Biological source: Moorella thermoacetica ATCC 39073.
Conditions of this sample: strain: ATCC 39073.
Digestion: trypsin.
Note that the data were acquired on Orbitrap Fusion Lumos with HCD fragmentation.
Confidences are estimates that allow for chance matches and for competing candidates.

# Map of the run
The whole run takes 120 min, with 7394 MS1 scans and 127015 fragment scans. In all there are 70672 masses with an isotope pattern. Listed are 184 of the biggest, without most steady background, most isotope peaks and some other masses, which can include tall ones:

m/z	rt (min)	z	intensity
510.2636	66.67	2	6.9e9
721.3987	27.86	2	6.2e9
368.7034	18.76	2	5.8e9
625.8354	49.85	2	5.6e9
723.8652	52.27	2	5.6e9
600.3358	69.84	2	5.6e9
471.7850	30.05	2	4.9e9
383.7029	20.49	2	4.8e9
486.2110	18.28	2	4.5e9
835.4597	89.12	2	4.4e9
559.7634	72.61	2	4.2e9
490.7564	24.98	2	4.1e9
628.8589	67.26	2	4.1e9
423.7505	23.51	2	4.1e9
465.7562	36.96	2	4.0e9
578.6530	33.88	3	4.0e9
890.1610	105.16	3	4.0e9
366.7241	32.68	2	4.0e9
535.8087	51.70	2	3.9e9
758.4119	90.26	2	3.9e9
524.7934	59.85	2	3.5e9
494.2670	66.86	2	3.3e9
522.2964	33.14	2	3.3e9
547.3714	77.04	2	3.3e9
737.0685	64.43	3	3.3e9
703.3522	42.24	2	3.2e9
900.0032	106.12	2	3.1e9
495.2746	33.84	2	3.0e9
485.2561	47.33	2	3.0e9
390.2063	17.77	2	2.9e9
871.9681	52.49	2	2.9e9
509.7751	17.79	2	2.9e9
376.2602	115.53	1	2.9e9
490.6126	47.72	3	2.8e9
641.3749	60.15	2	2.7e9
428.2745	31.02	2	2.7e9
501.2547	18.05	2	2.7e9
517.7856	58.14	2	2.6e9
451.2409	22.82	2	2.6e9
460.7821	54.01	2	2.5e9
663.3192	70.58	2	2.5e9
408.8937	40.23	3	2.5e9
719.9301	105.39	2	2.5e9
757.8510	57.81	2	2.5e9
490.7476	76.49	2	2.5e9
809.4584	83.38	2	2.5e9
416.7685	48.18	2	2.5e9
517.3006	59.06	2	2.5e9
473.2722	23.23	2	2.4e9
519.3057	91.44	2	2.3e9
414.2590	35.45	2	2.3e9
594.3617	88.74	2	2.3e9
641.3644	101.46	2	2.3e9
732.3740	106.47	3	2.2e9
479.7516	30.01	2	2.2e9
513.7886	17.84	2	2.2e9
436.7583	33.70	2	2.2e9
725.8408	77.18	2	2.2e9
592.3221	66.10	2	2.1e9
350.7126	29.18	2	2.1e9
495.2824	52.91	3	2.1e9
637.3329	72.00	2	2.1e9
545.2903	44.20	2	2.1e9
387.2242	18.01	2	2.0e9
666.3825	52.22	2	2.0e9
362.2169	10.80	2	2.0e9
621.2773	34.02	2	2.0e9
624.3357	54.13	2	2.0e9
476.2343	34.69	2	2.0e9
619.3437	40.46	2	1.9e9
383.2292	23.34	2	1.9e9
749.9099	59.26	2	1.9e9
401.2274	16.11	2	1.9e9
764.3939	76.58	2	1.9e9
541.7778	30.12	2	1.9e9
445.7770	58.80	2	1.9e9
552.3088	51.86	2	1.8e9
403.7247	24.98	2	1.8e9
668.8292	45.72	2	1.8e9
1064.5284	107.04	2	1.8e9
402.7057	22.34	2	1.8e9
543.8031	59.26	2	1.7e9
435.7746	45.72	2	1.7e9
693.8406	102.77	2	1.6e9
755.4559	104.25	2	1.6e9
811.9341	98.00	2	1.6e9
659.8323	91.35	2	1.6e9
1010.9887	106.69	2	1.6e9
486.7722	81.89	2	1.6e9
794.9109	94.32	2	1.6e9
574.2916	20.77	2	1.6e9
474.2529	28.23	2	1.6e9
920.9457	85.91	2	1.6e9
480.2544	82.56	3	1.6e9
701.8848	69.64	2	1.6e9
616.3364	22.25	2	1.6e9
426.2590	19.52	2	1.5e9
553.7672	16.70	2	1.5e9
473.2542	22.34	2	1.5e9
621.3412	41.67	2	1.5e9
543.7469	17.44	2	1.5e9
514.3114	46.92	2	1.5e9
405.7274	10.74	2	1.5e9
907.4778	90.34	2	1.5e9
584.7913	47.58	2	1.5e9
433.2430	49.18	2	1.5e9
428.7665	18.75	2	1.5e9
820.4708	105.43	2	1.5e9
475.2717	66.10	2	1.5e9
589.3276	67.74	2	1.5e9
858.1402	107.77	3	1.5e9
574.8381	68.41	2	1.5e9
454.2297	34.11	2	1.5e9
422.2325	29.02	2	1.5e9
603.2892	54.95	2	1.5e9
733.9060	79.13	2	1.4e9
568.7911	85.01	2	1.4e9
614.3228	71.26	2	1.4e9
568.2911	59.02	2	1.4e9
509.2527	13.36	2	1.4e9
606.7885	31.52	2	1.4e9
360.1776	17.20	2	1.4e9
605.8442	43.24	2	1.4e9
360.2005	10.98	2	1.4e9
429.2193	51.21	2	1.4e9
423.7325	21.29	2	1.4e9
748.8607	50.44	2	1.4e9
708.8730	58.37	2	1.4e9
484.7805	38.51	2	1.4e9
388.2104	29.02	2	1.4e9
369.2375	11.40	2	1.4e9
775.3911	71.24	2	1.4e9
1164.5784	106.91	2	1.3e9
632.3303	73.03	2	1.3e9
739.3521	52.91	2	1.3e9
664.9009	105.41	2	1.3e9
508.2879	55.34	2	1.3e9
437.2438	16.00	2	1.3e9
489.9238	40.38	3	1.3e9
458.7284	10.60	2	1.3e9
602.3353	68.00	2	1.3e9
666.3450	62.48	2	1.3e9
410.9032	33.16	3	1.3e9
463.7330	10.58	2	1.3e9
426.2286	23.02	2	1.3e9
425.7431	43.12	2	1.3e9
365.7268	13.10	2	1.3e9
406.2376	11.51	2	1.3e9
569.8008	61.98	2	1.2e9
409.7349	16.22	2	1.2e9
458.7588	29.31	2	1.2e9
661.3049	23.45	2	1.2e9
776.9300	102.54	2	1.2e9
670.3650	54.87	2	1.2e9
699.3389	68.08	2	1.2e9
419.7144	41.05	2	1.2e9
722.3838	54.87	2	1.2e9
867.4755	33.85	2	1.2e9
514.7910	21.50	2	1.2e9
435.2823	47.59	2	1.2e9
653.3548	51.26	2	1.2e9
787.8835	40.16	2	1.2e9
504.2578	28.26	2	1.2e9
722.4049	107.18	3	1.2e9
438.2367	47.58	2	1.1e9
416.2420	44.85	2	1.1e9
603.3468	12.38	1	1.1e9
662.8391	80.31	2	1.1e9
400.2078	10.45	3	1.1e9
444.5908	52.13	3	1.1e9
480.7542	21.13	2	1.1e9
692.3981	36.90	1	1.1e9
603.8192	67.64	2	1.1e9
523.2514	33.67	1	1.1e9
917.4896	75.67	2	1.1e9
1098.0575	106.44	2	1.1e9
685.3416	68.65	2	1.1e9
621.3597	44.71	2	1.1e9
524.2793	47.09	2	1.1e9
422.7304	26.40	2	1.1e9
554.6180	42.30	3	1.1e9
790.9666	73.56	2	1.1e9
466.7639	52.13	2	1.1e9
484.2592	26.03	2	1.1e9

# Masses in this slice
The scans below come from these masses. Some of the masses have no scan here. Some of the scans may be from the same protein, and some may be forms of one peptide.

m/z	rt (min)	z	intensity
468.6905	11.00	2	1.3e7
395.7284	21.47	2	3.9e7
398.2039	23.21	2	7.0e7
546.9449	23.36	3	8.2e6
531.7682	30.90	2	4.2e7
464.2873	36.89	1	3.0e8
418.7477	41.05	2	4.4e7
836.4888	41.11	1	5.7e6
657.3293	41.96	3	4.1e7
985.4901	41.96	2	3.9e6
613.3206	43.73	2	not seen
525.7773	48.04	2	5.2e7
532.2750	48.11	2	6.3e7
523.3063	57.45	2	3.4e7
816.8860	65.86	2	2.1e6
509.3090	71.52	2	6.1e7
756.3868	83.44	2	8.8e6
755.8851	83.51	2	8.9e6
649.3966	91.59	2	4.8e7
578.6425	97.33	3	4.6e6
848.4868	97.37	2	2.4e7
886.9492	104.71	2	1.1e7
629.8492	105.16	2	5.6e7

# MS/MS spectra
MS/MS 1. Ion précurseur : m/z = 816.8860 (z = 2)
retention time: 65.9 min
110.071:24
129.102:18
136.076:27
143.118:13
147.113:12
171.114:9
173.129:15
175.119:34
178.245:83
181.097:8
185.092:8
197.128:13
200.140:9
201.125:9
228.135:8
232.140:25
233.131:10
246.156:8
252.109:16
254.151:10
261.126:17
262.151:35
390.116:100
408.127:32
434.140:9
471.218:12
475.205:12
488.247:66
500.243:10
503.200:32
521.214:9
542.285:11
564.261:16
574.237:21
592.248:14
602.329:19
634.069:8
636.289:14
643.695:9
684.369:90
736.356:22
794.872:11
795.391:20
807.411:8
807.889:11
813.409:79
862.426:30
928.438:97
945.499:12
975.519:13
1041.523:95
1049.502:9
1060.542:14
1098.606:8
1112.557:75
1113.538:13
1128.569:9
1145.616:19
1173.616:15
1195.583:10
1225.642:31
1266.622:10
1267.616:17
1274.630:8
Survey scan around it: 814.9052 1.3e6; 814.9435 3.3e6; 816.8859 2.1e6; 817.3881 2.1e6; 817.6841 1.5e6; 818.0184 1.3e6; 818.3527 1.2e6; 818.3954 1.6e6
Call: EMM[Oxidation]LAIDEPVPESR
Probability: 95%
Close rivals: EM[Oxidation]MLAIDEPVPESR [5%]
Source protein: Carbamoyl phosphate synthase large chain (carB, Q2RK40)
Fragment assignments, taking the likeliest candidate: y1 = 175.119, internal PV = 197.128, internal M[Oxidation]L-28 = 233.131, internal M[Oxidation]L = 261.126, y2 = 262.151, b3-18 = 390.116, b3 = 408.127, y4-17 = 471.218, y4 = 488.247, b4-18 = 503.200, b4 = 521.214, b5-18 = 574.237, b5 = 592.248, y6 = 684.369, y7 = 813.409, y8 = 928.438, y9 = 1041.523, y10 = 1112.557, y11 = 1225.642

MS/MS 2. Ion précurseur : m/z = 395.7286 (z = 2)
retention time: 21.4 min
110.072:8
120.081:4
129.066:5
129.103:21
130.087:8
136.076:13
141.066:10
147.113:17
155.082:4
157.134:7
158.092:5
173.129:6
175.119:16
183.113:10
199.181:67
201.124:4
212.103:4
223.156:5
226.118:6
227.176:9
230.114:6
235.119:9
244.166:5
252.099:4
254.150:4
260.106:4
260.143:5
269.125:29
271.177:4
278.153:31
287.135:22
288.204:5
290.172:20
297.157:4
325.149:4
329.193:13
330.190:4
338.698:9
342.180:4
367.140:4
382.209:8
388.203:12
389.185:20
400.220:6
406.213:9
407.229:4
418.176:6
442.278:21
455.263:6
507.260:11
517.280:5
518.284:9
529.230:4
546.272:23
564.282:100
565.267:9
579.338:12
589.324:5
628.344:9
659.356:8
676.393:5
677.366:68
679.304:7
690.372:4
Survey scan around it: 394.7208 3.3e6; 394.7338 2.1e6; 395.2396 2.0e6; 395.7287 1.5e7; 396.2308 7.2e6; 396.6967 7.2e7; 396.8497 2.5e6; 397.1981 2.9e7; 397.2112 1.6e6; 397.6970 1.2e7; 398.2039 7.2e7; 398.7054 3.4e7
Call: ILGTQMK
Probability: 99%
Source protein: Carbamoyl phosphate synthase large chain (carB, Q2RK40)
Fragment assignments: y1-18 = 129.103, y1-17 = 130.087, y1 = 147.113, a2 = 199.181, internal TQ-18 = 212.103, b2 = 227.176, internal TQ = 230.114, internal QM = 260.106, y2-18 = 260.143, internal GTQ-18 = 269.125, y2 = 278.153, internal GTQ = 287.135, y3-18 = 388.203, y3-17 = 389.185, internal LGTQ = 400.220, y3 = 406.213, internal GTQM = 418.176, y4 = 507.260, y5-18 = 546.272, y5 = 564.282, y6-18 = 659.356, y6 = 677.366
Probably mixed in: LPHLGPR, charge 2, m/z 395.24; its peaks: y1 = 175.119, y3 = 329.193, y4 = 442.278, y5 = 579.338, y6 = 676.393

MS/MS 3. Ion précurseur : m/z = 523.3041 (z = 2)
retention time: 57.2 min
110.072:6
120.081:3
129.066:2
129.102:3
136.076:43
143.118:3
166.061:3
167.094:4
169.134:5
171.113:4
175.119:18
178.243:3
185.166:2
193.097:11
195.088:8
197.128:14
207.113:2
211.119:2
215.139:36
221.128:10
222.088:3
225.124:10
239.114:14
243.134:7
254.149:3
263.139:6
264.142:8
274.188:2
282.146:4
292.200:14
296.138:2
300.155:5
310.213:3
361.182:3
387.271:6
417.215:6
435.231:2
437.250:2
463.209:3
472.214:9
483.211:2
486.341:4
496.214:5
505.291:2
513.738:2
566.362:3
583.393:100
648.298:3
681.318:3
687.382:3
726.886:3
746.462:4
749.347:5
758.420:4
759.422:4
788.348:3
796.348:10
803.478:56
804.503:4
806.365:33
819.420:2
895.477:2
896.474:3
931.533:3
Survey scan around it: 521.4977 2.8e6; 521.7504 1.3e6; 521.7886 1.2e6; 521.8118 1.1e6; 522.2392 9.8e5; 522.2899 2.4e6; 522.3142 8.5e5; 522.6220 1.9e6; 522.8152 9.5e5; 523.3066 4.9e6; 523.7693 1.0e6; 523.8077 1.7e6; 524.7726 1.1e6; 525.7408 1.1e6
Call: EIGYPVIVR
Probability: 99%
Source protein: Carbamoyl phosphate synthase large chain (carB, Q2RK40)
Fragment assignments: immonium Y = 136.076, internal IG-28 = 143.118, internal PV-28 = 169.134, internal IG = 171.113, y1 = 175.119, internal PV = 197.128, a2 = 215.139, b2-18 = 225.124, b2 = 243.134, y2 = 274.188, b3-18 = 282.146, y5^2 = 292.200, b3 = 300.155, internal PVI = 310.213, y3 = 387.271, internal GYPV = 417.215, y4 = 486.341, y5-17 = 566.362, y5 = 583.393, y6 = 746.462, y7 = 803.478

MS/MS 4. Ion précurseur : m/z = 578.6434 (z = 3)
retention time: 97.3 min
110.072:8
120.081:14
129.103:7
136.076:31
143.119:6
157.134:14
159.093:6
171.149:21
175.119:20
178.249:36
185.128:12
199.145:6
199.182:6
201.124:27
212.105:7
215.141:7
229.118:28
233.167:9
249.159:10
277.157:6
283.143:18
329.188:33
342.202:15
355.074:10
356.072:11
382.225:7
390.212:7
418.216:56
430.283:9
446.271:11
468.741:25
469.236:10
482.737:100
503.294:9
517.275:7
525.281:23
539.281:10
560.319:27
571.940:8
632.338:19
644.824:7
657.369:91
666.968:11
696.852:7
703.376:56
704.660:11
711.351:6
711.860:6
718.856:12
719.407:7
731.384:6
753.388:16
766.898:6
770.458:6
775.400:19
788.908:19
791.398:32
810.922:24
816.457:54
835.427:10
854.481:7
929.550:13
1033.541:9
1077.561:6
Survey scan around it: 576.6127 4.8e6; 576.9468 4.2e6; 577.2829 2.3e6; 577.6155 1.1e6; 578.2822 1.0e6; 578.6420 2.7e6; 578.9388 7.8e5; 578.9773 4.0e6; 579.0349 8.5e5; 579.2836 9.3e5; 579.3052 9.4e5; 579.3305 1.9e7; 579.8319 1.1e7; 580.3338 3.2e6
Call: IALGLTLDEIPNAVTR with a calcium ion in place of two protons (+37.947 Da); the site is not settled
Probability: 90%
Source protein: Carbamoyl phosphate synthase large chain (carB, Q2RK40)
Fragment assignments: a2 = 157.134, y1 = 175.119, b2 = 185.128, internal PNA = 283.143, y6^2 = 329.188, y4 = 446.271, y5 = 560.319, y6 = 657.369, y13^2 = 718.856, y14-17^2 = 766.898, y7 = 770.458, y14^2 = 775.400, y15^2 = 810.922, b8 = 835.427, b10 = 1077.561

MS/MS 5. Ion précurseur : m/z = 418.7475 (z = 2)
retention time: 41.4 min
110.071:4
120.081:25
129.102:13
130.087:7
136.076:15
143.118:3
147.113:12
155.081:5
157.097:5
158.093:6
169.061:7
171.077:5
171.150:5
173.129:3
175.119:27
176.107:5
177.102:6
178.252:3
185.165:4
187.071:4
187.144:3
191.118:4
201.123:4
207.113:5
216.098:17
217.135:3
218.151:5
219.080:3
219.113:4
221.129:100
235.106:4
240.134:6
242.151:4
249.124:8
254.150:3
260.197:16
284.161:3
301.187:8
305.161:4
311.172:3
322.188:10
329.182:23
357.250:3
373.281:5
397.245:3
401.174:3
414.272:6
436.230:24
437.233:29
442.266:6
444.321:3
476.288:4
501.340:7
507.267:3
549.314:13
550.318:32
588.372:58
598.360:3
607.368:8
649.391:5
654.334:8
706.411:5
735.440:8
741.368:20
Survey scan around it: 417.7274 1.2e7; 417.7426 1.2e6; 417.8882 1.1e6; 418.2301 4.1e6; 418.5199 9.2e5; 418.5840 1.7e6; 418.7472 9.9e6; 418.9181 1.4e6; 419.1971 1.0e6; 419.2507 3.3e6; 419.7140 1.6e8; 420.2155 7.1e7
Call: TFSGALLK
Probability: 99%
Source protein: Carbamoyl phosphate synthase large chain (carB, Q2RK40)
Fragment assignments: immonium F = 120.081, y1-18 = 129.102, y1-17 = 130.087, y1 = 147.113, internal SGA = 216.098, a2 = 221.129, internal GAL = 242.151, b2 = 249.124, y2 = 260.197, internal SGAL = 329.182, y3 = 373.281, y4 = 444.321, y5 = 501.340, y6 = 588.372, y7 = 735.440

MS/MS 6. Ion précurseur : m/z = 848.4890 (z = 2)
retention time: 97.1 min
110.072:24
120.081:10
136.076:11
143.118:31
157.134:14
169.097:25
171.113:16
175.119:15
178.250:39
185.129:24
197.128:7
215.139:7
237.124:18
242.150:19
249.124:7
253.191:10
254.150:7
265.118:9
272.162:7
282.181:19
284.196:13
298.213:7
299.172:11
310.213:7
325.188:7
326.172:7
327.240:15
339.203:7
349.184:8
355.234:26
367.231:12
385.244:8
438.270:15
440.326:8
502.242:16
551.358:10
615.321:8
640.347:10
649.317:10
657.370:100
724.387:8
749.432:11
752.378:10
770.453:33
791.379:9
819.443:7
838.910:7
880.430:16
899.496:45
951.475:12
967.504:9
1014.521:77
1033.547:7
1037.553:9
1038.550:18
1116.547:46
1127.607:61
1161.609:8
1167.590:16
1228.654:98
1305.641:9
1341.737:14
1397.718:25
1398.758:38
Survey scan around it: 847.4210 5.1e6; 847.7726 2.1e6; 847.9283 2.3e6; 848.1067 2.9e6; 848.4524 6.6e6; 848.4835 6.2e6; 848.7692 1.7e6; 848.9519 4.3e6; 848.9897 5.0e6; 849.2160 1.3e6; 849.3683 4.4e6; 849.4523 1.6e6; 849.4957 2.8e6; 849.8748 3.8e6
Compared with scan 4, this peptide measures about 37.94 Da lighter. Shared peaks include that scan's b2, y1, y6 and y7.
Call: IALGLTLDEIPNAVTR
Probability: 99%
Source protein: Carbamoyl phosphate synthase large chain (carB, Q2RK40)
Fragment assignments: internal LG-28 = 143.118, a2 = 157.134, internal LG = 171.113, y1 = 175.119, b2 = 185.129, internal LT-18 = 197.128, internal LT = 215.139, internal ALG = 242.150, internal GLT-18 = 254.150, internal GLT = 272.162, internal LGL = 284.196, b3 = 298.213, internal IPN = 325.188, a4 = 327.240, b4 = 355.234, internal LGLT = 385.244, b6-18 = 551.358, y6-17 = 640.347, y6 = 657.370, y7 = 770.453, y8 = 899.496, y9 = 1014.521, y10 = 1127.607, y11 = 1228.654, y12 = 1341.737, y13 = 1398.758

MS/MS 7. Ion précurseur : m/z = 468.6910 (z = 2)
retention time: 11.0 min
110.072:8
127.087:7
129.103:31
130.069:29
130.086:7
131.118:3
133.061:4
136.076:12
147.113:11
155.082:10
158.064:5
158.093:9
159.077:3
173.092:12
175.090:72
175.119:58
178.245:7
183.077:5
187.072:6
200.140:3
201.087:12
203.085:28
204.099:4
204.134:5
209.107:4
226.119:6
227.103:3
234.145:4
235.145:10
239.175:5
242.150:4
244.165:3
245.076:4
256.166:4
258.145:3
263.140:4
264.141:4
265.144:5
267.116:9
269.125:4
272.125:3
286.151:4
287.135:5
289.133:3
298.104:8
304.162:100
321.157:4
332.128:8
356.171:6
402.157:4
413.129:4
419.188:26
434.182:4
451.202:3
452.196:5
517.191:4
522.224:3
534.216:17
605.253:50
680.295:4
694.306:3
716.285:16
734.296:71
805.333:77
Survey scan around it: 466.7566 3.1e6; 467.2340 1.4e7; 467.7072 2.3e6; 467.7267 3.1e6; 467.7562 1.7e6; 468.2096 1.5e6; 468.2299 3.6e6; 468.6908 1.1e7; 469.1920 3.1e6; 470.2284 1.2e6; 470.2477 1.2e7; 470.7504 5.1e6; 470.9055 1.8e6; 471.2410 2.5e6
Call: MAEADDER
Probability: 99%
Source protein: Carbamoyl phosphate synthase large chain (carB, Q2RK40)
Fragment assignments: y1-17 = 158.093, internal AD-28 = 159.077, internal AE-28 = 173.092, a2 = 175.090, y1 = 175.119, internal AE-18 = 183.077, internal AD = 187.072, internal AE = 201.087, b2 = 203.085, internal DE = 245.076, internal AEA = 272.125, y2-18 = 286.151, y2-17 = 287.135, y2 = 304.162, b3 = 332.128, y3 = 419.188, y4-17 = 517.191, y4 = 534.216, y5 = 605.253, y6-18 = 716.285, y6 = 734.296, y7 = 805.333

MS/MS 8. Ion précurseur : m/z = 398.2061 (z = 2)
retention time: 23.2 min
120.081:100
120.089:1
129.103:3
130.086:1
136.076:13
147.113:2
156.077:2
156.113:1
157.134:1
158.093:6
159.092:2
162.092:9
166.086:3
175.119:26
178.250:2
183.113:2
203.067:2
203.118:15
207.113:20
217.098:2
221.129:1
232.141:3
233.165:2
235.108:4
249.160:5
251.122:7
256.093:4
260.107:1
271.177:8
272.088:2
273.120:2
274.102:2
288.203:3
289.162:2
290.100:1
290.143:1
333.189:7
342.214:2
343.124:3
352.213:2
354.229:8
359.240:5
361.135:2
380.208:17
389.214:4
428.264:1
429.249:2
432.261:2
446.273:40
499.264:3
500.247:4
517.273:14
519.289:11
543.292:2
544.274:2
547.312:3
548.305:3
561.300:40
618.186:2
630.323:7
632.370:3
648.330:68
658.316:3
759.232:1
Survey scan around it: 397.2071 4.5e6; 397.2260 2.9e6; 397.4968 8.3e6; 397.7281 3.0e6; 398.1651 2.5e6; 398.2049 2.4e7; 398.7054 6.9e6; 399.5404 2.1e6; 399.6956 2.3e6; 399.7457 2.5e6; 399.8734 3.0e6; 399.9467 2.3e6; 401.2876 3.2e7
Call: FSDSALR
Probability: 90%
Source protein: Carbamoyl phosphate synthase large chain (carB, Q2RK40)
Fragment assignments: immonium F = 120.081, y1-17 = 158.093, y1 = 175.119, internal SD = 203.067, a2 = 207.113, b2-18 = 217.098, b2 = 235.108, internal DSA-18 = 256.093, y2-17 = 271.177, internal SDS-18 = 272.088, internal DSA = 274.102, y2 = 288.203, internal SDS = 290.100, y3-17 = 342.214, y3 = 359.240, internal SDSA = 361.135, y4-18 = 428.264, y4-17 = 429.249, y4 = 446.273, y5-18 = 543.292, y5-17 = 544.274, y5 = 561.300, y6-18 = 630.323, y6 = 648.330

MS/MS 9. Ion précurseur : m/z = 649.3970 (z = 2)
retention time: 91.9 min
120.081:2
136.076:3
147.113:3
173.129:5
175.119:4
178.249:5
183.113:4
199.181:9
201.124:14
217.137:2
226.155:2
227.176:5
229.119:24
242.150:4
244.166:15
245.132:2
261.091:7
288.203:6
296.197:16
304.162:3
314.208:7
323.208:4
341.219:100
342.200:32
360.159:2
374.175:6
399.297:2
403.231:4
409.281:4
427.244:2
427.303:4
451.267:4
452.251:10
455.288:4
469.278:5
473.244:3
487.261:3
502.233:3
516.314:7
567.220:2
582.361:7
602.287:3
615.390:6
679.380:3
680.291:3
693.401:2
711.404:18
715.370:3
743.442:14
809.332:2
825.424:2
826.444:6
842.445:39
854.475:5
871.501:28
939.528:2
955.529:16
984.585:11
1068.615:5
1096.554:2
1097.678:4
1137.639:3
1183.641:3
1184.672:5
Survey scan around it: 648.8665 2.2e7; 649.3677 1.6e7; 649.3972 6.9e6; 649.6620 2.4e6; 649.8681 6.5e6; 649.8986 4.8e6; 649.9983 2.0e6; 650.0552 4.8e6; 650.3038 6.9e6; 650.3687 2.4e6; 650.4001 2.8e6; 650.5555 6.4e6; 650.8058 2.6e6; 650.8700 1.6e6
Call: LSLIQQVLVER
Probability: 99%
Source protein: Carbamoyl phosphate synthase large chain (carB, Q2RK40)
Fragment assignments: a2 = 173.129, y1 = 175.119, b2-18 = 183.113, b2 = 201.124, b3-18 = 296.197, y2 = 304.162, b3 = 314.208, y3 = 403.231, b4-18 = 409.281, y7-18^2 = 427.244, y4 = 516.314, y6 = 743.442, y7-17 = 854.475, y7 = 871.501, y8 = 984.585, y9 = 1097.678
Probably mixed in: LDLLMEIQPPK, charge 2, m/z 648.87; its peaks: y1 = 147.113, b2 = 229.119, y2 = 244.166, y3 = 341.219, b3 = 342.200, b4 = 455.288, y4 = 469.278, y5 = 582.361, y6 = 711.404, b6 = 715.370, y7 = 842.445, y8 = 955.529, y9 = 1068.615, y10 = 1183.641

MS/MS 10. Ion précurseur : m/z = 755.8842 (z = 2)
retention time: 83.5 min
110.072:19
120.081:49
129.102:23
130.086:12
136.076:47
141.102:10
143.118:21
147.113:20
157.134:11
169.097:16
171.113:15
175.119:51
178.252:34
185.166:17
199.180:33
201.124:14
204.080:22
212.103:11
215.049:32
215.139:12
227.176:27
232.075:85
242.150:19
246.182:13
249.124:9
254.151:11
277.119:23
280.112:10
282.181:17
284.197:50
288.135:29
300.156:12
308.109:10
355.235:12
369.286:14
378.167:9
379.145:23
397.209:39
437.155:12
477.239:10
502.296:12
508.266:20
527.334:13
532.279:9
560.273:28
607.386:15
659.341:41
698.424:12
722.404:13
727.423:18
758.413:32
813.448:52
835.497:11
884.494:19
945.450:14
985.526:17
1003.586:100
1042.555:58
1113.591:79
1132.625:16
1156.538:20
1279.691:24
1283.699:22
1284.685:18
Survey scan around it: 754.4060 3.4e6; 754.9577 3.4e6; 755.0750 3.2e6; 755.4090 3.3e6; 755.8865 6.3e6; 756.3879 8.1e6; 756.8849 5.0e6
Call: AC[Carbamidomethyl]FEPALDYVVVK
Probability: 99%
Source protein: Carbamoyl phosphate synthase large chain (carB, Q2RK40)
Fragment assignments: immonium F = 120.081, y1-18 = 129.102, y1-17 = 130.086, immonium Y = 136.076, y1 = 147.113, a2 = 204.080, b2 = 232.075, y2 = 246.182, internal PAL = 282.181, internal ALD = 300.156, internal DYV = 378.167, b3 = 379.145, internal PALD = 397.209, internal DYVV = 477.239, y9^2 = 502.296, internal PALDY = 560.273, y5 = 607.386, internal PALDYV = 659.341, y6 = 722.404, y7 = 835.497, y9 = 1003.586, y10 = 1132.625, y11 = 1279.691

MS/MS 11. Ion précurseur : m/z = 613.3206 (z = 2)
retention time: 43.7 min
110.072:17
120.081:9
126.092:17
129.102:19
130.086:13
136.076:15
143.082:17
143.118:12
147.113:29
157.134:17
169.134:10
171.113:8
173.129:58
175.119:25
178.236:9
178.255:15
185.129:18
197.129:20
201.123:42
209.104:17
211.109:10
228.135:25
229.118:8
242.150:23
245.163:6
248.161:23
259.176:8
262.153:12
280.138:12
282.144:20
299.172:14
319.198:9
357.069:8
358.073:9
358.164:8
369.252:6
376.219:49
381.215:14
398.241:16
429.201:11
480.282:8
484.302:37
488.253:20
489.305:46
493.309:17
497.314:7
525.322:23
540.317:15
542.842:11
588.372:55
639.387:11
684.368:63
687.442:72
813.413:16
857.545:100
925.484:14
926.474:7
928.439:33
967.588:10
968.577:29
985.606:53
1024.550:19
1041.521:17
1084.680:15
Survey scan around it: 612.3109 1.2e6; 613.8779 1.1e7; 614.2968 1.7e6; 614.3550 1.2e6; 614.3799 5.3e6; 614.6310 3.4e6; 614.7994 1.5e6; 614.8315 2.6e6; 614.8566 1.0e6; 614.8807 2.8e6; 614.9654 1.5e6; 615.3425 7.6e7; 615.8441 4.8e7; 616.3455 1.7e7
Relative to scan 1, this peptide measures about 407.13 Da lighter. The peaks in common include scan 1's y1, y2, y6, y7, y8 and y9.
Call: LAIDEPVPESR
Probability: 90%
Source protein: Carbamoyl phosphate synthase large chain (carB, Q2RK40)
Fragment assignments: a2 = 157.134, y1 = 175.119, b2 = 185.129, y2 = 262.153, y6 = 684.368, y7 = 813.413, y8 = 928.439, y9 = 1041.521

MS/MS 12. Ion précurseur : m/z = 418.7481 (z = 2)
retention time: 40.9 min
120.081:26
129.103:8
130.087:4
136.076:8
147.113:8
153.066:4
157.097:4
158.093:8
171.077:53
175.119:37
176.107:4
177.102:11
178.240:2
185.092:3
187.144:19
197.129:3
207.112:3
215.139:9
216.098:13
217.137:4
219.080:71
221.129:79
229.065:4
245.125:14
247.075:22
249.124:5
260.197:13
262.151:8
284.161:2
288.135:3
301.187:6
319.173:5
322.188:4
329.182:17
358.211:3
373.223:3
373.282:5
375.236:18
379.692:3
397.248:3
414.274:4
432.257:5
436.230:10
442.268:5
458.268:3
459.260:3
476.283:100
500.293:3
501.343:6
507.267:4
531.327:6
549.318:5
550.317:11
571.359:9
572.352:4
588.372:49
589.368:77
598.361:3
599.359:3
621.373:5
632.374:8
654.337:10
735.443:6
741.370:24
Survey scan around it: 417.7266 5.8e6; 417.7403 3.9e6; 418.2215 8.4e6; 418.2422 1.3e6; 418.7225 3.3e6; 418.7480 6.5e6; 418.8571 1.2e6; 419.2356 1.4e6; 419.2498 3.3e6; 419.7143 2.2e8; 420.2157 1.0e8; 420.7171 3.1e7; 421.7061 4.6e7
Same precursor as scan 5 and at about the same time. Recurring here: scan 5's b2, y1, y2, y3, y5, y6 and y7.
Call: TFSGALLK
Probability: 99%
Source protein: Carbamoyl phosphate synthase large chain (carB, Q2RK40)
Fragment assignments: immonium F = 120.081, y1-18 = 129.103, y1-17 = 130.087, y1 = 147.113, internal SGA = 216.098, a2 = 221.129, b2 = 249.124, y2 = 260.197, internal SGAL = 329.182, y3 = 373.282, y5 = 501.343, y6 = 588.372, y7 = 735.443

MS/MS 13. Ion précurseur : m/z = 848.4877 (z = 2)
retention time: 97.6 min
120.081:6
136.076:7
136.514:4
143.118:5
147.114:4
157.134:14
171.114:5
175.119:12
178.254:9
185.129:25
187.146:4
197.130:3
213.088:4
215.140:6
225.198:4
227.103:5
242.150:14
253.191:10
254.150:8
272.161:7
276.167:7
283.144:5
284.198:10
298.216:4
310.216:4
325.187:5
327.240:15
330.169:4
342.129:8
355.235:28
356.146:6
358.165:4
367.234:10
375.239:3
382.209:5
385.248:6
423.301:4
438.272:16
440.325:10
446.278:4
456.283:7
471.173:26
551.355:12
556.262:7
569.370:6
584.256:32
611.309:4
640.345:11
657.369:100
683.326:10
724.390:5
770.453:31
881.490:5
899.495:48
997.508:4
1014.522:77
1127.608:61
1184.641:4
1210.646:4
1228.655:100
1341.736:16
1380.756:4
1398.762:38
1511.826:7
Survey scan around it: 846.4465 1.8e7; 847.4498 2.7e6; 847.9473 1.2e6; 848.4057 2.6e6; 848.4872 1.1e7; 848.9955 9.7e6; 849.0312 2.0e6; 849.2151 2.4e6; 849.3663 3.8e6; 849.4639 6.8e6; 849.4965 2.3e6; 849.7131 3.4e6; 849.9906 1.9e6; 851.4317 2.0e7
The same precursor as scan 6. The peaks in common include that scan's y6, y7, y8, y9, y10, y11, y12 and y13.
Call: IALGLTLDEIPNAVTR
Probability: 99%
Source protein: Carbamoyl phosphate synthase large chain (carB, Q2RK40)
Fragment assignments: internal LG-28 = 143.118, a2 = 157.134, internal LG = 171.114, y1 = 175.119, b2 = 185.129, internal LT-28 = 187.146, internal LT-18 = 197.130, internal LT = 215.140, internal ALG = 242.150, internal GLT-18 = 254.150, internal GLT = 272.161, y2 = 276.167, internal LGL = 284.198, b3 = 298.216, internal IPN = 325.187, a4 = 327.240, internal TLD = 330.169, b4 = 355.235, y3 = 375.239, internal PNAV = 382.209, internal LGLT = 385.248, y4 = 446.278, b6-18 = 551.355, b6 = 569.370, y6-17 = 640.345, y6 = 657.369, y7 = 770.453, y8-18 = 881.490, y8 = 899.495, y9 = 1014.522, y10 = 1127.608, y11-18 = 1210.646, y11 = 1228.655, y12 = 1341.736, y13-18 = 1380.756, y13 = 1398.762

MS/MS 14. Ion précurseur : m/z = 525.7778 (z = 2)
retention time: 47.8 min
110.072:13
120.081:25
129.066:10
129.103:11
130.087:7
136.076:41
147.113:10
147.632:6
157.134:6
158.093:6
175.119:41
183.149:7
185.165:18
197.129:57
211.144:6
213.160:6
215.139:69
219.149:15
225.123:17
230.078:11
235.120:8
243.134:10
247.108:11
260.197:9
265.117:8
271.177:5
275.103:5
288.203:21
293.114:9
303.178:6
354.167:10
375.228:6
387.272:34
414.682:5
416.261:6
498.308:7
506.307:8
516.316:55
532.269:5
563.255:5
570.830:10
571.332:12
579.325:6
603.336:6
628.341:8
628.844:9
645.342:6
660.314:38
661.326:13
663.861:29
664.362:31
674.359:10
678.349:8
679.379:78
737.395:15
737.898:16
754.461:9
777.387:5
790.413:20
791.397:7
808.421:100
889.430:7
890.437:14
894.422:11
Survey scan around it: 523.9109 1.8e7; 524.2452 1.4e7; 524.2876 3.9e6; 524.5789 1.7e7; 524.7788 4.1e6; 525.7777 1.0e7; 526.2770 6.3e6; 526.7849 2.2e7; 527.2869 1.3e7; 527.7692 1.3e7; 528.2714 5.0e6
Call: EIEYEVIR
Probability: 99%
Source protein: Carbamoyl phosphate synthase large chain (carB, Q2RK40)
Fragment assignments: immonium Y = 136.076, y1-17 = 158.093, y1 = 175.119, internal VI-28 = 185.165, internal VI = 213.160, a2 = 215.139, b2-18 = 225.123, b2 = 243.134, internal EY-28 = 265.117, y2-17 = 271.177, internal EY-18 = 275.103, y2 = 288.203, internal EY = 293.114, b3-18 = 354.167, y3 = 387.272, y4-18 = 498.308, y4 = 516.316, y5 = 679.379, y6-18 = 790.413, y6-17 = 791.397, y6 = 808.421

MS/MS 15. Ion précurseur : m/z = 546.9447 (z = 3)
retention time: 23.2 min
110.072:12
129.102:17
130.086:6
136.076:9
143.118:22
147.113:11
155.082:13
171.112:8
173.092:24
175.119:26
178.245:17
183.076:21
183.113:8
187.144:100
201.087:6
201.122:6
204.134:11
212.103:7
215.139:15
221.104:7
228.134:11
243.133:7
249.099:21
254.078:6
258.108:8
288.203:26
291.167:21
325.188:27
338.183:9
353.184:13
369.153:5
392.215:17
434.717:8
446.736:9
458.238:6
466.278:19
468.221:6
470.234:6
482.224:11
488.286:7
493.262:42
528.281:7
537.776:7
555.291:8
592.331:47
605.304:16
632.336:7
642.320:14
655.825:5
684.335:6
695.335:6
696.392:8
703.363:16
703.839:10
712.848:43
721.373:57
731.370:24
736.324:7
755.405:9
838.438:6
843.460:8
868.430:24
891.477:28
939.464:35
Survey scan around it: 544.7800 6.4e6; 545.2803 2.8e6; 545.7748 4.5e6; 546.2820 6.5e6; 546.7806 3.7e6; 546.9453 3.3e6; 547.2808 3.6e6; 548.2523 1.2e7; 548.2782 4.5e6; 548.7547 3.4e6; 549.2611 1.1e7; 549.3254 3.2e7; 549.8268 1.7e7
Call: TLGGTGGGVAHNEAELR
Probability: 99%
Source protein: Carbamoyl phosphate synthase large chain (carB, Q2RK40)
Fragment assignments: immonium H = 110.072, y1 = 175.119, a2 = 187.144, b2 = 215.139, internal LGG = 228.134, y2 = 288.203, y7^2 = 434.717, y8^2 = 470.234, y4 = 488.286, y12^2 = 605.304, y13^2 = 655.825, y14^2 = 684.335, y15-18^2 = 703.839, y15^2 = 712.848, y6 = 731.370, y7 = 868.430, y8 = 939.464

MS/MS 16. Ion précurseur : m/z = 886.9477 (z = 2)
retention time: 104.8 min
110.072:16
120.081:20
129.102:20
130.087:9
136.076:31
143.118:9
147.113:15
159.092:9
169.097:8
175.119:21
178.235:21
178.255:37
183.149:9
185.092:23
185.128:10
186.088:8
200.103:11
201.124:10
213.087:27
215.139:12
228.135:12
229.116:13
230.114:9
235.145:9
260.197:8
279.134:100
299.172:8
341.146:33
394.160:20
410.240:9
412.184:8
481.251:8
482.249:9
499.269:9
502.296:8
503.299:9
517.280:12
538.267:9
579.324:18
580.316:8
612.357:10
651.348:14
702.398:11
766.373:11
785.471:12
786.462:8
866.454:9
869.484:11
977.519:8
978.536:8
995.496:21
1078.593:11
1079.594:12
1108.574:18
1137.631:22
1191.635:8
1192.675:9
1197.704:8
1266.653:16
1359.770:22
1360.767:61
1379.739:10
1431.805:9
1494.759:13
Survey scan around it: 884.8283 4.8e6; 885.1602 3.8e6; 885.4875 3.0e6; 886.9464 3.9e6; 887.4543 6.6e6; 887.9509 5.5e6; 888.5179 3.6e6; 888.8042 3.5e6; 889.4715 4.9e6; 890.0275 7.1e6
Call: GWTIASIHEITGIDPY
Probability: 80%
Source protein: Carbamoyl phosphate synthase large chain (carB, Q2RK40), if the peptide is right
Fragment assignments: immonium H = 110.072, immonium Y = 136.076, immonium W = 159.092, y2 = 279.134, y3 = 394.160, b8 = 866.454, b9 = 995.496, b10 = 1108.574, b12 = 1266.653, b13 = 1379.739, b14 = 1494.759

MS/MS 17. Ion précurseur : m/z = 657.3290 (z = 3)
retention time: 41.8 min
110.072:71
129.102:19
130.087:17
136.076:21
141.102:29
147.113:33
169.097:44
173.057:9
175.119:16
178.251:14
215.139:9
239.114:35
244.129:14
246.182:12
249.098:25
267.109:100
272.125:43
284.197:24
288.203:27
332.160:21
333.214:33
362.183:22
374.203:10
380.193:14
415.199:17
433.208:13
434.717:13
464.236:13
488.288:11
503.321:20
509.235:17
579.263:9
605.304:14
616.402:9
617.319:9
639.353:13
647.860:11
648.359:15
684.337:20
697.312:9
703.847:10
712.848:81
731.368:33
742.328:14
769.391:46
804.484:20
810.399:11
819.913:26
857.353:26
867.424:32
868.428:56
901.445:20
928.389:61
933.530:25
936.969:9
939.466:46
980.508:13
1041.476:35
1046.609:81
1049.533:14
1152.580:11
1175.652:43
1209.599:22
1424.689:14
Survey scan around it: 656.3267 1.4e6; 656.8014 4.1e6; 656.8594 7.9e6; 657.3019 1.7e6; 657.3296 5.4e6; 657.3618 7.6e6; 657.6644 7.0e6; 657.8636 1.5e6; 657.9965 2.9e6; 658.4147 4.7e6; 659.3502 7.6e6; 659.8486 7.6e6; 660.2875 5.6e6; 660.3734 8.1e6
Compared with scan 15, the neutral mass is about 331.15 Da heavier. Recurring here: scan 15's y4, y6, y7, y7^2, y8, y12^2, y14^2 and y15^2.
Call: PAYTLGGTGGGVAHNEAELR
Probability: 99%
Source protein: Carbamoyl phosphate synthase large chain (carB, Q2RK40)
Fragment assignments: immonium H = 110.072, immonium Y = 136.076, a2 = 141.102, b2 = 169.097, y1 = 175.119, internal TL = 215.139, y2 = 288.203, b3 = 332.160, b4-18 = 415.199, b4 = 433.208, y7^2 = 434.717, y4 = 488.288, y12^2 = 605.304, y14^2 = 684.337, y15-18^2 = 703.847, y15^2 = 712.848, y6 = 731.368, y16^2 = 769.391, y17^2 = 819.913, y7 = 868.428, y18^2 = 901.445, y19^2 = 936.969, y8 = 939.466, y11 = 1152.580, y12 = 1209.599, y15 = 1424.689

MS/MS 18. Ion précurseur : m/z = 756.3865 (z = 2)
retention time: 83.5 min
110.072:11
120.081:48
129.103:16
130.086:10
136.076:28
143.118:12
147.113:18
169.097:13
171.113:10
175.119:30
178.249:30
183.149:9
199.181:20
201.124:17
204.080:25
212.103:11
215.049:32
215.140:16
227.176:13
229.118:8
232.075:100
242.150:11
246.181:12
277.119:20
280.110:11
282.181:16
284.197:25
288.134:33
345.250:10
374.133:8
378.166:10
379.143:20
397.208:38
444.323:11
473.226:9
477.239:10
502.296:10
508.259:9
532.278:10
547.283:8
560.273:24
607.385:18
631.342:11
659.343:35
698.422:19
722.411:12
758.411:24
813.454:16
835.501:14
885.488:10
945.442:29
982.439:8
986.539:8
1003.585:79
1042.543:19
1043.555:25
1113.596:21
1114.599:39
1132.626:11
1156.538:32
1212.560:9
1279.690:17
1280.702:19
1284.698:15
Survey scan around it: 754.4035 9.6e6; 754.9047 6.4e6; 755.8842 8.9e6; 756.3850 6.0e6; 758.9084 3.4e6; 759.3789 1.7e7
Call: AC[Carbamidomethyl]FEPALDYVVVK as its M+1 isotope
Probability: 99%
Source protein: Carbamoyl phosphate synthase large chain (carB, Q2RK40)
Fragment assignments: immonium F = 120.081, y1-18 = 129.103, y1-17 = 130.086, immonium Y = 136.076, y1 = 147.113, a2 = 204.080, b2 = 232.075, y2 = 246.181, internal PAL = 282.181, y3 = 345.250, internal DYV = 378.166, b3 = 379.143, internal PALD = 397.208, y4 = 444.323, internal DYVV = 477.239, y9^2 = 502.296, internal PALDY = 560.273, y5 = 607.385, y11-18^2 = 631.342, internal PALDYV = 659.343, y6 = 722.411, y7 = 835.501, y9 = 1003.585, y10-18 = 1114.599, y10 = 1132.626, y11 = 1279.690, y11 iso1 = 1280.702

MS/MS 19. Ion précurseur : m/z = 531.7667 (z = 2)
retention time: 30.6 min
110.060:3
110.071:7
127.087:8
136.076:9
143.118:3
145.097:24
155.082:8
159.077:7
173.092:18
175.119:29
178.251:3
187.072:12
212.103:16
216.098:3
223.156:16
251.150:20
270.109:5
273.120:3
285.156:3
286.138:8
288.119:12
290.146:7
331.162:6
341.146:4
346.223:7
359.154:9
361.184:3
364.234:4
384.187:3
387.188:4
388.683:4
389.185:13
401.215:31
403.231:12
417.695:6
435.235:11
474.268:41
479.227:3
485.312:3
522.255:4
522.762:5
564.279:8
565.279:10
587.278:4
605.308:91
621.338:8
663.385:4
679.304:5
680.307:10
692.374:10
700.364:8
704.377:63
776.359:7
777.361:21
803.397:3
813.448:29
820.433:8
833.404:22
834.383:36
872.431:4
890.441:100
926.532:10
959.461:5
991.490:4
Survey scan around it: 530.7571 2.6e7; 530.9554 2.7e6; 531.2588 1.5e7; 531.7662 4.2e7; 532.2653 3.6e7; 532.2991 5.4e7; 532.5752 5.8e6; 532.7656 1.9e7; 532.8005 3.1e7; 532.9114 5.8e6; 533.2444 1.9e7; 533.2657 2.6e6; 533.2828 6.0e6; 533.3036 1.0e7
Call: ATGEVMAIDR
Probability: 99%
Source protein: Carbamoyl phosphate synthase large chain (carB, Q2RK40)
Fragment assignments: a2 = 145.097, b2-18 = 155.082, internal TG = 159.077, b2 = 173.092, y1 = 175.119, internal GE = 187.072, b3-18 = 212.103, internal TGE-18 = 270.109, y2-17 = 273.120, internal GEV = 286.138, internal TGE = 288.119, y2 = 290.146, a4 = 331.162, b4-18 = 341.146, b4 = 359.154, internal TGEV = 387.188, y3 = 403.231, y4 = 474.268, precursor-18^2 = 522.762, y5 = 605.308, y6 = 704.377, y8-18 = 872.431, y8 = 890.441, y9 = 991.490
Probably mixed in: HLLLADPER, charge 2, m/z 532.30; its peaks: b2 = 251.150, b3 = 364.234, y3 = 401.215, y5 = 587.278, b6 = 663.385, y6 = 700.364, y7 = 813.448, y8 = 926.532

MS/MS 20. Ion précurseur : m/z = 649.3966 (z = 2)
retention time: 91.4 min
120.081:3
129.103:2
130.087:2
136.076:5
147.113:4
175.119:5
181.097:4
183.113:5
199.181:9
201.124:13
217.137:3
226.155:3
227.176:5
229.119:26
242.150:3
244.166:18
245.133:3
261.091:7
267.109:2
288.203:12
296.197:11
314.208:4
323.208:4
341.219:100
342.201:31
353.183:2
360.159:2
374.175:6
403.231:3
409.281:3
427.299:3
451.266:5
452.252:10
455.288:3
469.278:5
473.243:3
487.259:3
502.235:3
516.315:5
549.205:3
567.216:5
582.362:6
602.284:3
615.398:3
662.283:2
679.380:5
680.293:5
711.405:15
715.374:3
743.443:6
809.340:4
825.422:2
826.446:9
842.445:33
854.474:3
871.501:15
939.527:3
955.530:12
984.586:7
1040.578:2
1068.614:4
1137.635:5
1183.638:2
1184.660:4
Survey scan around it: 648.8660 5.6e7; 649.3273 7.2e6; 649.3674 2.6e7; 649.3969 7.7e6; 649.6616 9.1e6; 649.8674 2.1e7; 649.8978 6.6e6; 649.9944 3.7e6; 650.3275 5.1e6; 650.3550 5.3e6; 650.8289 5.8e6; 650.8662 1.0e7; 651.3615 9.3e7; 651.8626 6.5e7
The same precursor as scan 9 and at about the same time. Shared peaks include scan 9's b2, b3, y1, y3, y4, y6, y7 and y8.
Call: LSLIQQVLVER
Probability: 99%
Source protein: Carbamoyl phosphate synthase large chain (carB, Q2RK40)
Fragment assignments: y1 = 175.119, b2-18 = 183.113, b2 = 201.124, b3-18 = 296.197, b3 = 314.208, y3 = 403.231, b4-18 = 409.281, y4 = 516.315, y6 = 743.443, y7-17 = 854.474, y7 = 871.501, y8 = 984.586
Probably mixed in: LDLLMEIQPPK, charge 2, m/z 648.87; its peaks: y1 = 147.113, b2 = 229.119, y2 = 244.166, y3 = 341.219, b3 = 342.201, b4 = 455.288, y4 = 469.278, y5 = 582.362, y6 = 711.405, b6 = 715.374, y7 = 842.445, y8 = 955.530, y9 = 1068.614, y10 = 1183.638

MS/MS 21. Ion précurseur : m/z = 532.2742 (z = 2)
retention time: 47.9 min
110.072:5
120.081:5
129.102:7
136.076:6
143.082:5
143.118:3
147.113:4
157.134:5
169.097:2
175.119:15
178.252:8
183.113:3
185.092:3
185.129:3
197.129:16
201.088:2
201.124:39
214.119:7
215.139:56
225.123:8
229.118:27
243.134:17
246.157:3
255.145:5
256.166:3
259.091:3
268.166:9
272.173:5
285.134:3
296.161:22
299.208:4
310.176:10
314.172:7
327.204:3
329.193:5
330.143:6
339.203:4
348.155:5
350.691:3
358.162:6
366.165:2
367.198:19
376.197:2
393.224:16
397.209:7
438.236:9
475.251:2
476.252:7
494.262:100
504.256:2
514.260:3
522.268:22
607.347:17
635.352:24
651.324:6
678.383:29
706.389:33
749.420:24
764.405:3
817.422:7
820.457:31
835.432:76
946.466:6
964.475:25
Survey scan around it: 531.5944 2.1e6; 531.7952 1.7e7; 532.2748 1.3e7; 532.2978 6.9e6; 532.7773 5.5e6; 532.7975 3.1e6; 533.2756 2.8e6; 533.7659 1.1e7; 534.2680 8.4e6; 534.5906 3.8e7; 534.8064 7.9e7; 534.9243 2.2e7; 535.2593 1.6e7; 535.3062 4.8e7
Call: VEEALEFAR
Probability: 99%
Source protein: Carbamoyl phosphate synthase large chain (carB, Q2RK40)
Fragment assignments: immonium F = 120.081, y1 = 175.119, a2 = 201.124, b2 = 229.118, y2 = 246.157, internal EFA-18 = 330.143, internal EFA = 348.155, b3 = 358.162, y3-17 = 376.197, y3 = 393.224, y4-18 = 504.256, y4 = 522.268, y5 = 635.352, y6 = 706.389, y7-18 = 817.422, y7 = 835.432, y8-18 = 946.466, y8 = 964.475
Probably mixed in: ELAAAIPSYK, charge 2, m/z 531.79; its peaks: y1 = 147.113, b2 = 243.134, y2 = 310.176, b3 = 314.172, y3 = 397.209, y4 = 494.262, y5 = 607.347, y6 = 678.383, y7 = 749.420, y8 = 820.457

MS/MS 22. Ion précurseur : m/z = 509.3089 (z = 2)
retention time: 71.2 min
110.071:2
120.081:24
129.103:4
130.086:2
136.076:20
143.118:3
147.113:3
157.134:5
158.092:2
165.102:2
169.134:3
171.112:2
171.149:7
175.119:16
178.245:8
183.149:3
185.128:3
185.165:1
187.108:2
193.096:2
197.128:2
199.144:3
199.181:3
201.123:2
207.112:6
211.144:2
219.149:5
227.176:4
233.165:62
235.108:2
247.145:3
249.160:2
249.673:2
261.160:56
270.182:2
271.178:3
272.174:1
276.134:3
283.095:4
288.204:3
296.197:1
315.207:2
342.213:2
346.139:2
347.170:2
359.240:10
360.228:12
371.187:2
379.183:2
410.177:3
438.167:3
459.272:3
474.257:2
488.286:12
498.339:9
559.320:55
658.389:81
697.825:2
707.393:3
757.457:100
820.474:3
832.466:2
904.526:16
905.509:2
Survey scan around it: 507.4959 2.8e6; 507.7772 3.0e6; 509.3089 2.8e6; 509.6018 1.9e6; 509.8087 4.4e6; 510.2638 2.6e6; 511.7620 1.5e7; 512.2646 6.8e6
Call: LFVVAEALR
Probability: 99%
Source protein: Carbamoyl phosphate synthase large chain (carB, Q2RK40)
Fragment assignments: immonium F = 120.081, internal VA-28 = 143.118, internal AL-28 = 157.134, y1-17 = 158.092, internal VA = 171.112, internal VV-28 = 171.149, y1 = 175.119, internal AL = 185.128, internal VV = 199.144, internal FV-28 = 219.149, a2 = 233.165, internal FV = 247.145, b2 = 261.160, internal VVA = 270.182, y2-17 = 271.178, y2 = 288.204, y3 = 359.240, b3 = 360.228, y4 = 488.286, y5 = 559.320, y6 = 658.389, y7 = 757.457, y8 = 904.526

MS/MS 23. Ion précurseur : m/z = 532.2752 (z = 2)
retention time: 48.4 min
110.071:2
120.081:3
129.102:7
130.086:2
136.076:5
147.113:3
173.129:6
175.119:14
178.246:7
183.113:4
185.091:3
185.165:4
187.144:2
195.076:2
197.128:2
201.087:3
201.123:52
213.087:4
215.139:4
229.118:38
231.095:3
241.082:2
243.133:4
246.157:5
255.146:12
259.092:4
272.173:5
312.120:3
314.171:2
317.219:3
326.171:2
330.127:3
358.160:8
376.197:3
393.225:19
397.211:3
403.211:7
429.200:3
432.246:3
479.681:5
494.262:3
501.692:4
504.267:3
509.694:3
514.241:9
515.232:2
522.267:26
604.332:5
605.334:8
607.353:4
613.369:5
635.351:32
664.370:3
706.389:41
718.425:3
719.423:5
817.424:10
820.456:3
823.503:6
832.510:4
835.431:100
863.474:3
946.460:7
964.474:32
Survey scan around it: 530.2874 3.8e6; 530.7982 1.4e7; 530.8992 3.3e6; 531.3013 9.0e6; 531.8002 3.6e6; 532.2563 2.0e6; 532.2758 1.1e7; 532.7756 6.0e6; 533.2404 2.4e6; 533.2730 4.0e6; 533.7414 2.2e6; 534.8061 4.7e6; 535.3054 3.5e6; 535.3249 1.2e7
Same precursor as scan 21 and at about the same time. Recurring here: that scan's y1, y2, y3, y4, y5, y6, y7 and y8.
Call: VEEALEFAR
Probability: 99%
Source protein: Carbamoyl phosphate synthase large chain (carB, Q2RK40)
Fragment assignments: immonium F = 120.081, y1 = 175.119, internal EA = 201.087, a2 = 201.123, b2 = 229.118, internal EE-28 = 231.095, internal EE-18 = 241.082, y2 = 246.157, internal EE = 259.092, internal EEA-18 = 312.120, internal EEA = 330.127, b3 = 358.160, y3-17 = 376.197, y3 = 393.225, b4 = 429.200, y4 = 522.267, y5 = 635.351, y6 = 706.389, y7-18 = 817.424, y7 = 835.431, y8-18 = 946.460, y8 = 964.474
Probably mixed in: ELAAAIPSYK, charge 2, m/z 531.79; its peaks: y1 = 147.113, b2 = 243.133, b3 = 314.171, y3 = 397.211, y4 = 494.262, y8 = 820.456

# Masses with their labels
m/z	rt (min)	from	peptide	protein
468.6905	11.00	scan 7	MAEADDER	carB
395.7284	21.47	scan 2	ILGTQMK	carB
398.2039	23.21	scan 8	FSDSALR	carB
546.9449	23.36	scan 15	TLGGTGGGVAHNEAELR	carB
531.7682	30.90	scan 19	ATGEVMAIDR	carB
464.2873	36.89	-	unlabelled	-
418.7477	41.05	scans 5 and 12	TFSGALLK	carB
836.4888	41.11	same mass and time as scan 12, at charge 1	TFSGALLK	carB
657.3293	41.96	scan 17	PAYTLGGTGGGVAHNEAELR	carB
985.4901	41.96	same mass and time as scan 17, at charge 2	PAYTLGGTGGGVAHNEAELR	carB
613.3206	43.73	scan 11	LAIDEPVPESR	carB
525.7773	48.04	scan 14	EIEYEVIR	carB
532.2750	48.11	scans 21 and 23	VEEALEFAR	carB
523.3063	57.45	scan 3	EIGYPVIVR	carB
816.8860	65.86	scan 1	EMM[Oxidation]LAIDEPVPESR (site uncertain)	carB
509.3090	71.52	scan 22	LFVVAEALR	carB
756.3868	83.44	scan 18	AC[Carbamidomethyl]FEPALDYVVVK as its M+1 isotope	carB
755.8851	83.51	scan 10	AC[Carbamidomethyl]FEPALDYVVVK	carB
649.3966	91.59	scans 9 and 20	LSLIQQVLVER	carB
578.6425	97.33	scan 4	IALGLTLDEIPNAVTR + a calcium ion in place of two protons (+37.947 Da) (site open)	carB
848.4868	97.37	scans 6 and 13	IALGLTLDEIPNAVTR	carB
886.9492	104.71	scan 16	GWTIASIHEITGIDPY (uncertain)	carB, if the peptide is right
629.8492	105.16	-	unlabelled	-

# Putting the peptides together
- Scans 1, 2, 3, 4, 5, 6, 7, 8, 9, 10, 11, 12, 13, 14, 15, 17, 18, 19, 20, 21, 22 and 23: 16 peptides of Carbamoyl phosphate synthase large chain (carB, Q2RK40). These scans cover residues 124-137, 142-179, 188-198, 205-212, 315-330, 334-346, 361-385, 405-411 and 414-430 of its 1063 residues. Scan 16 may belong here too.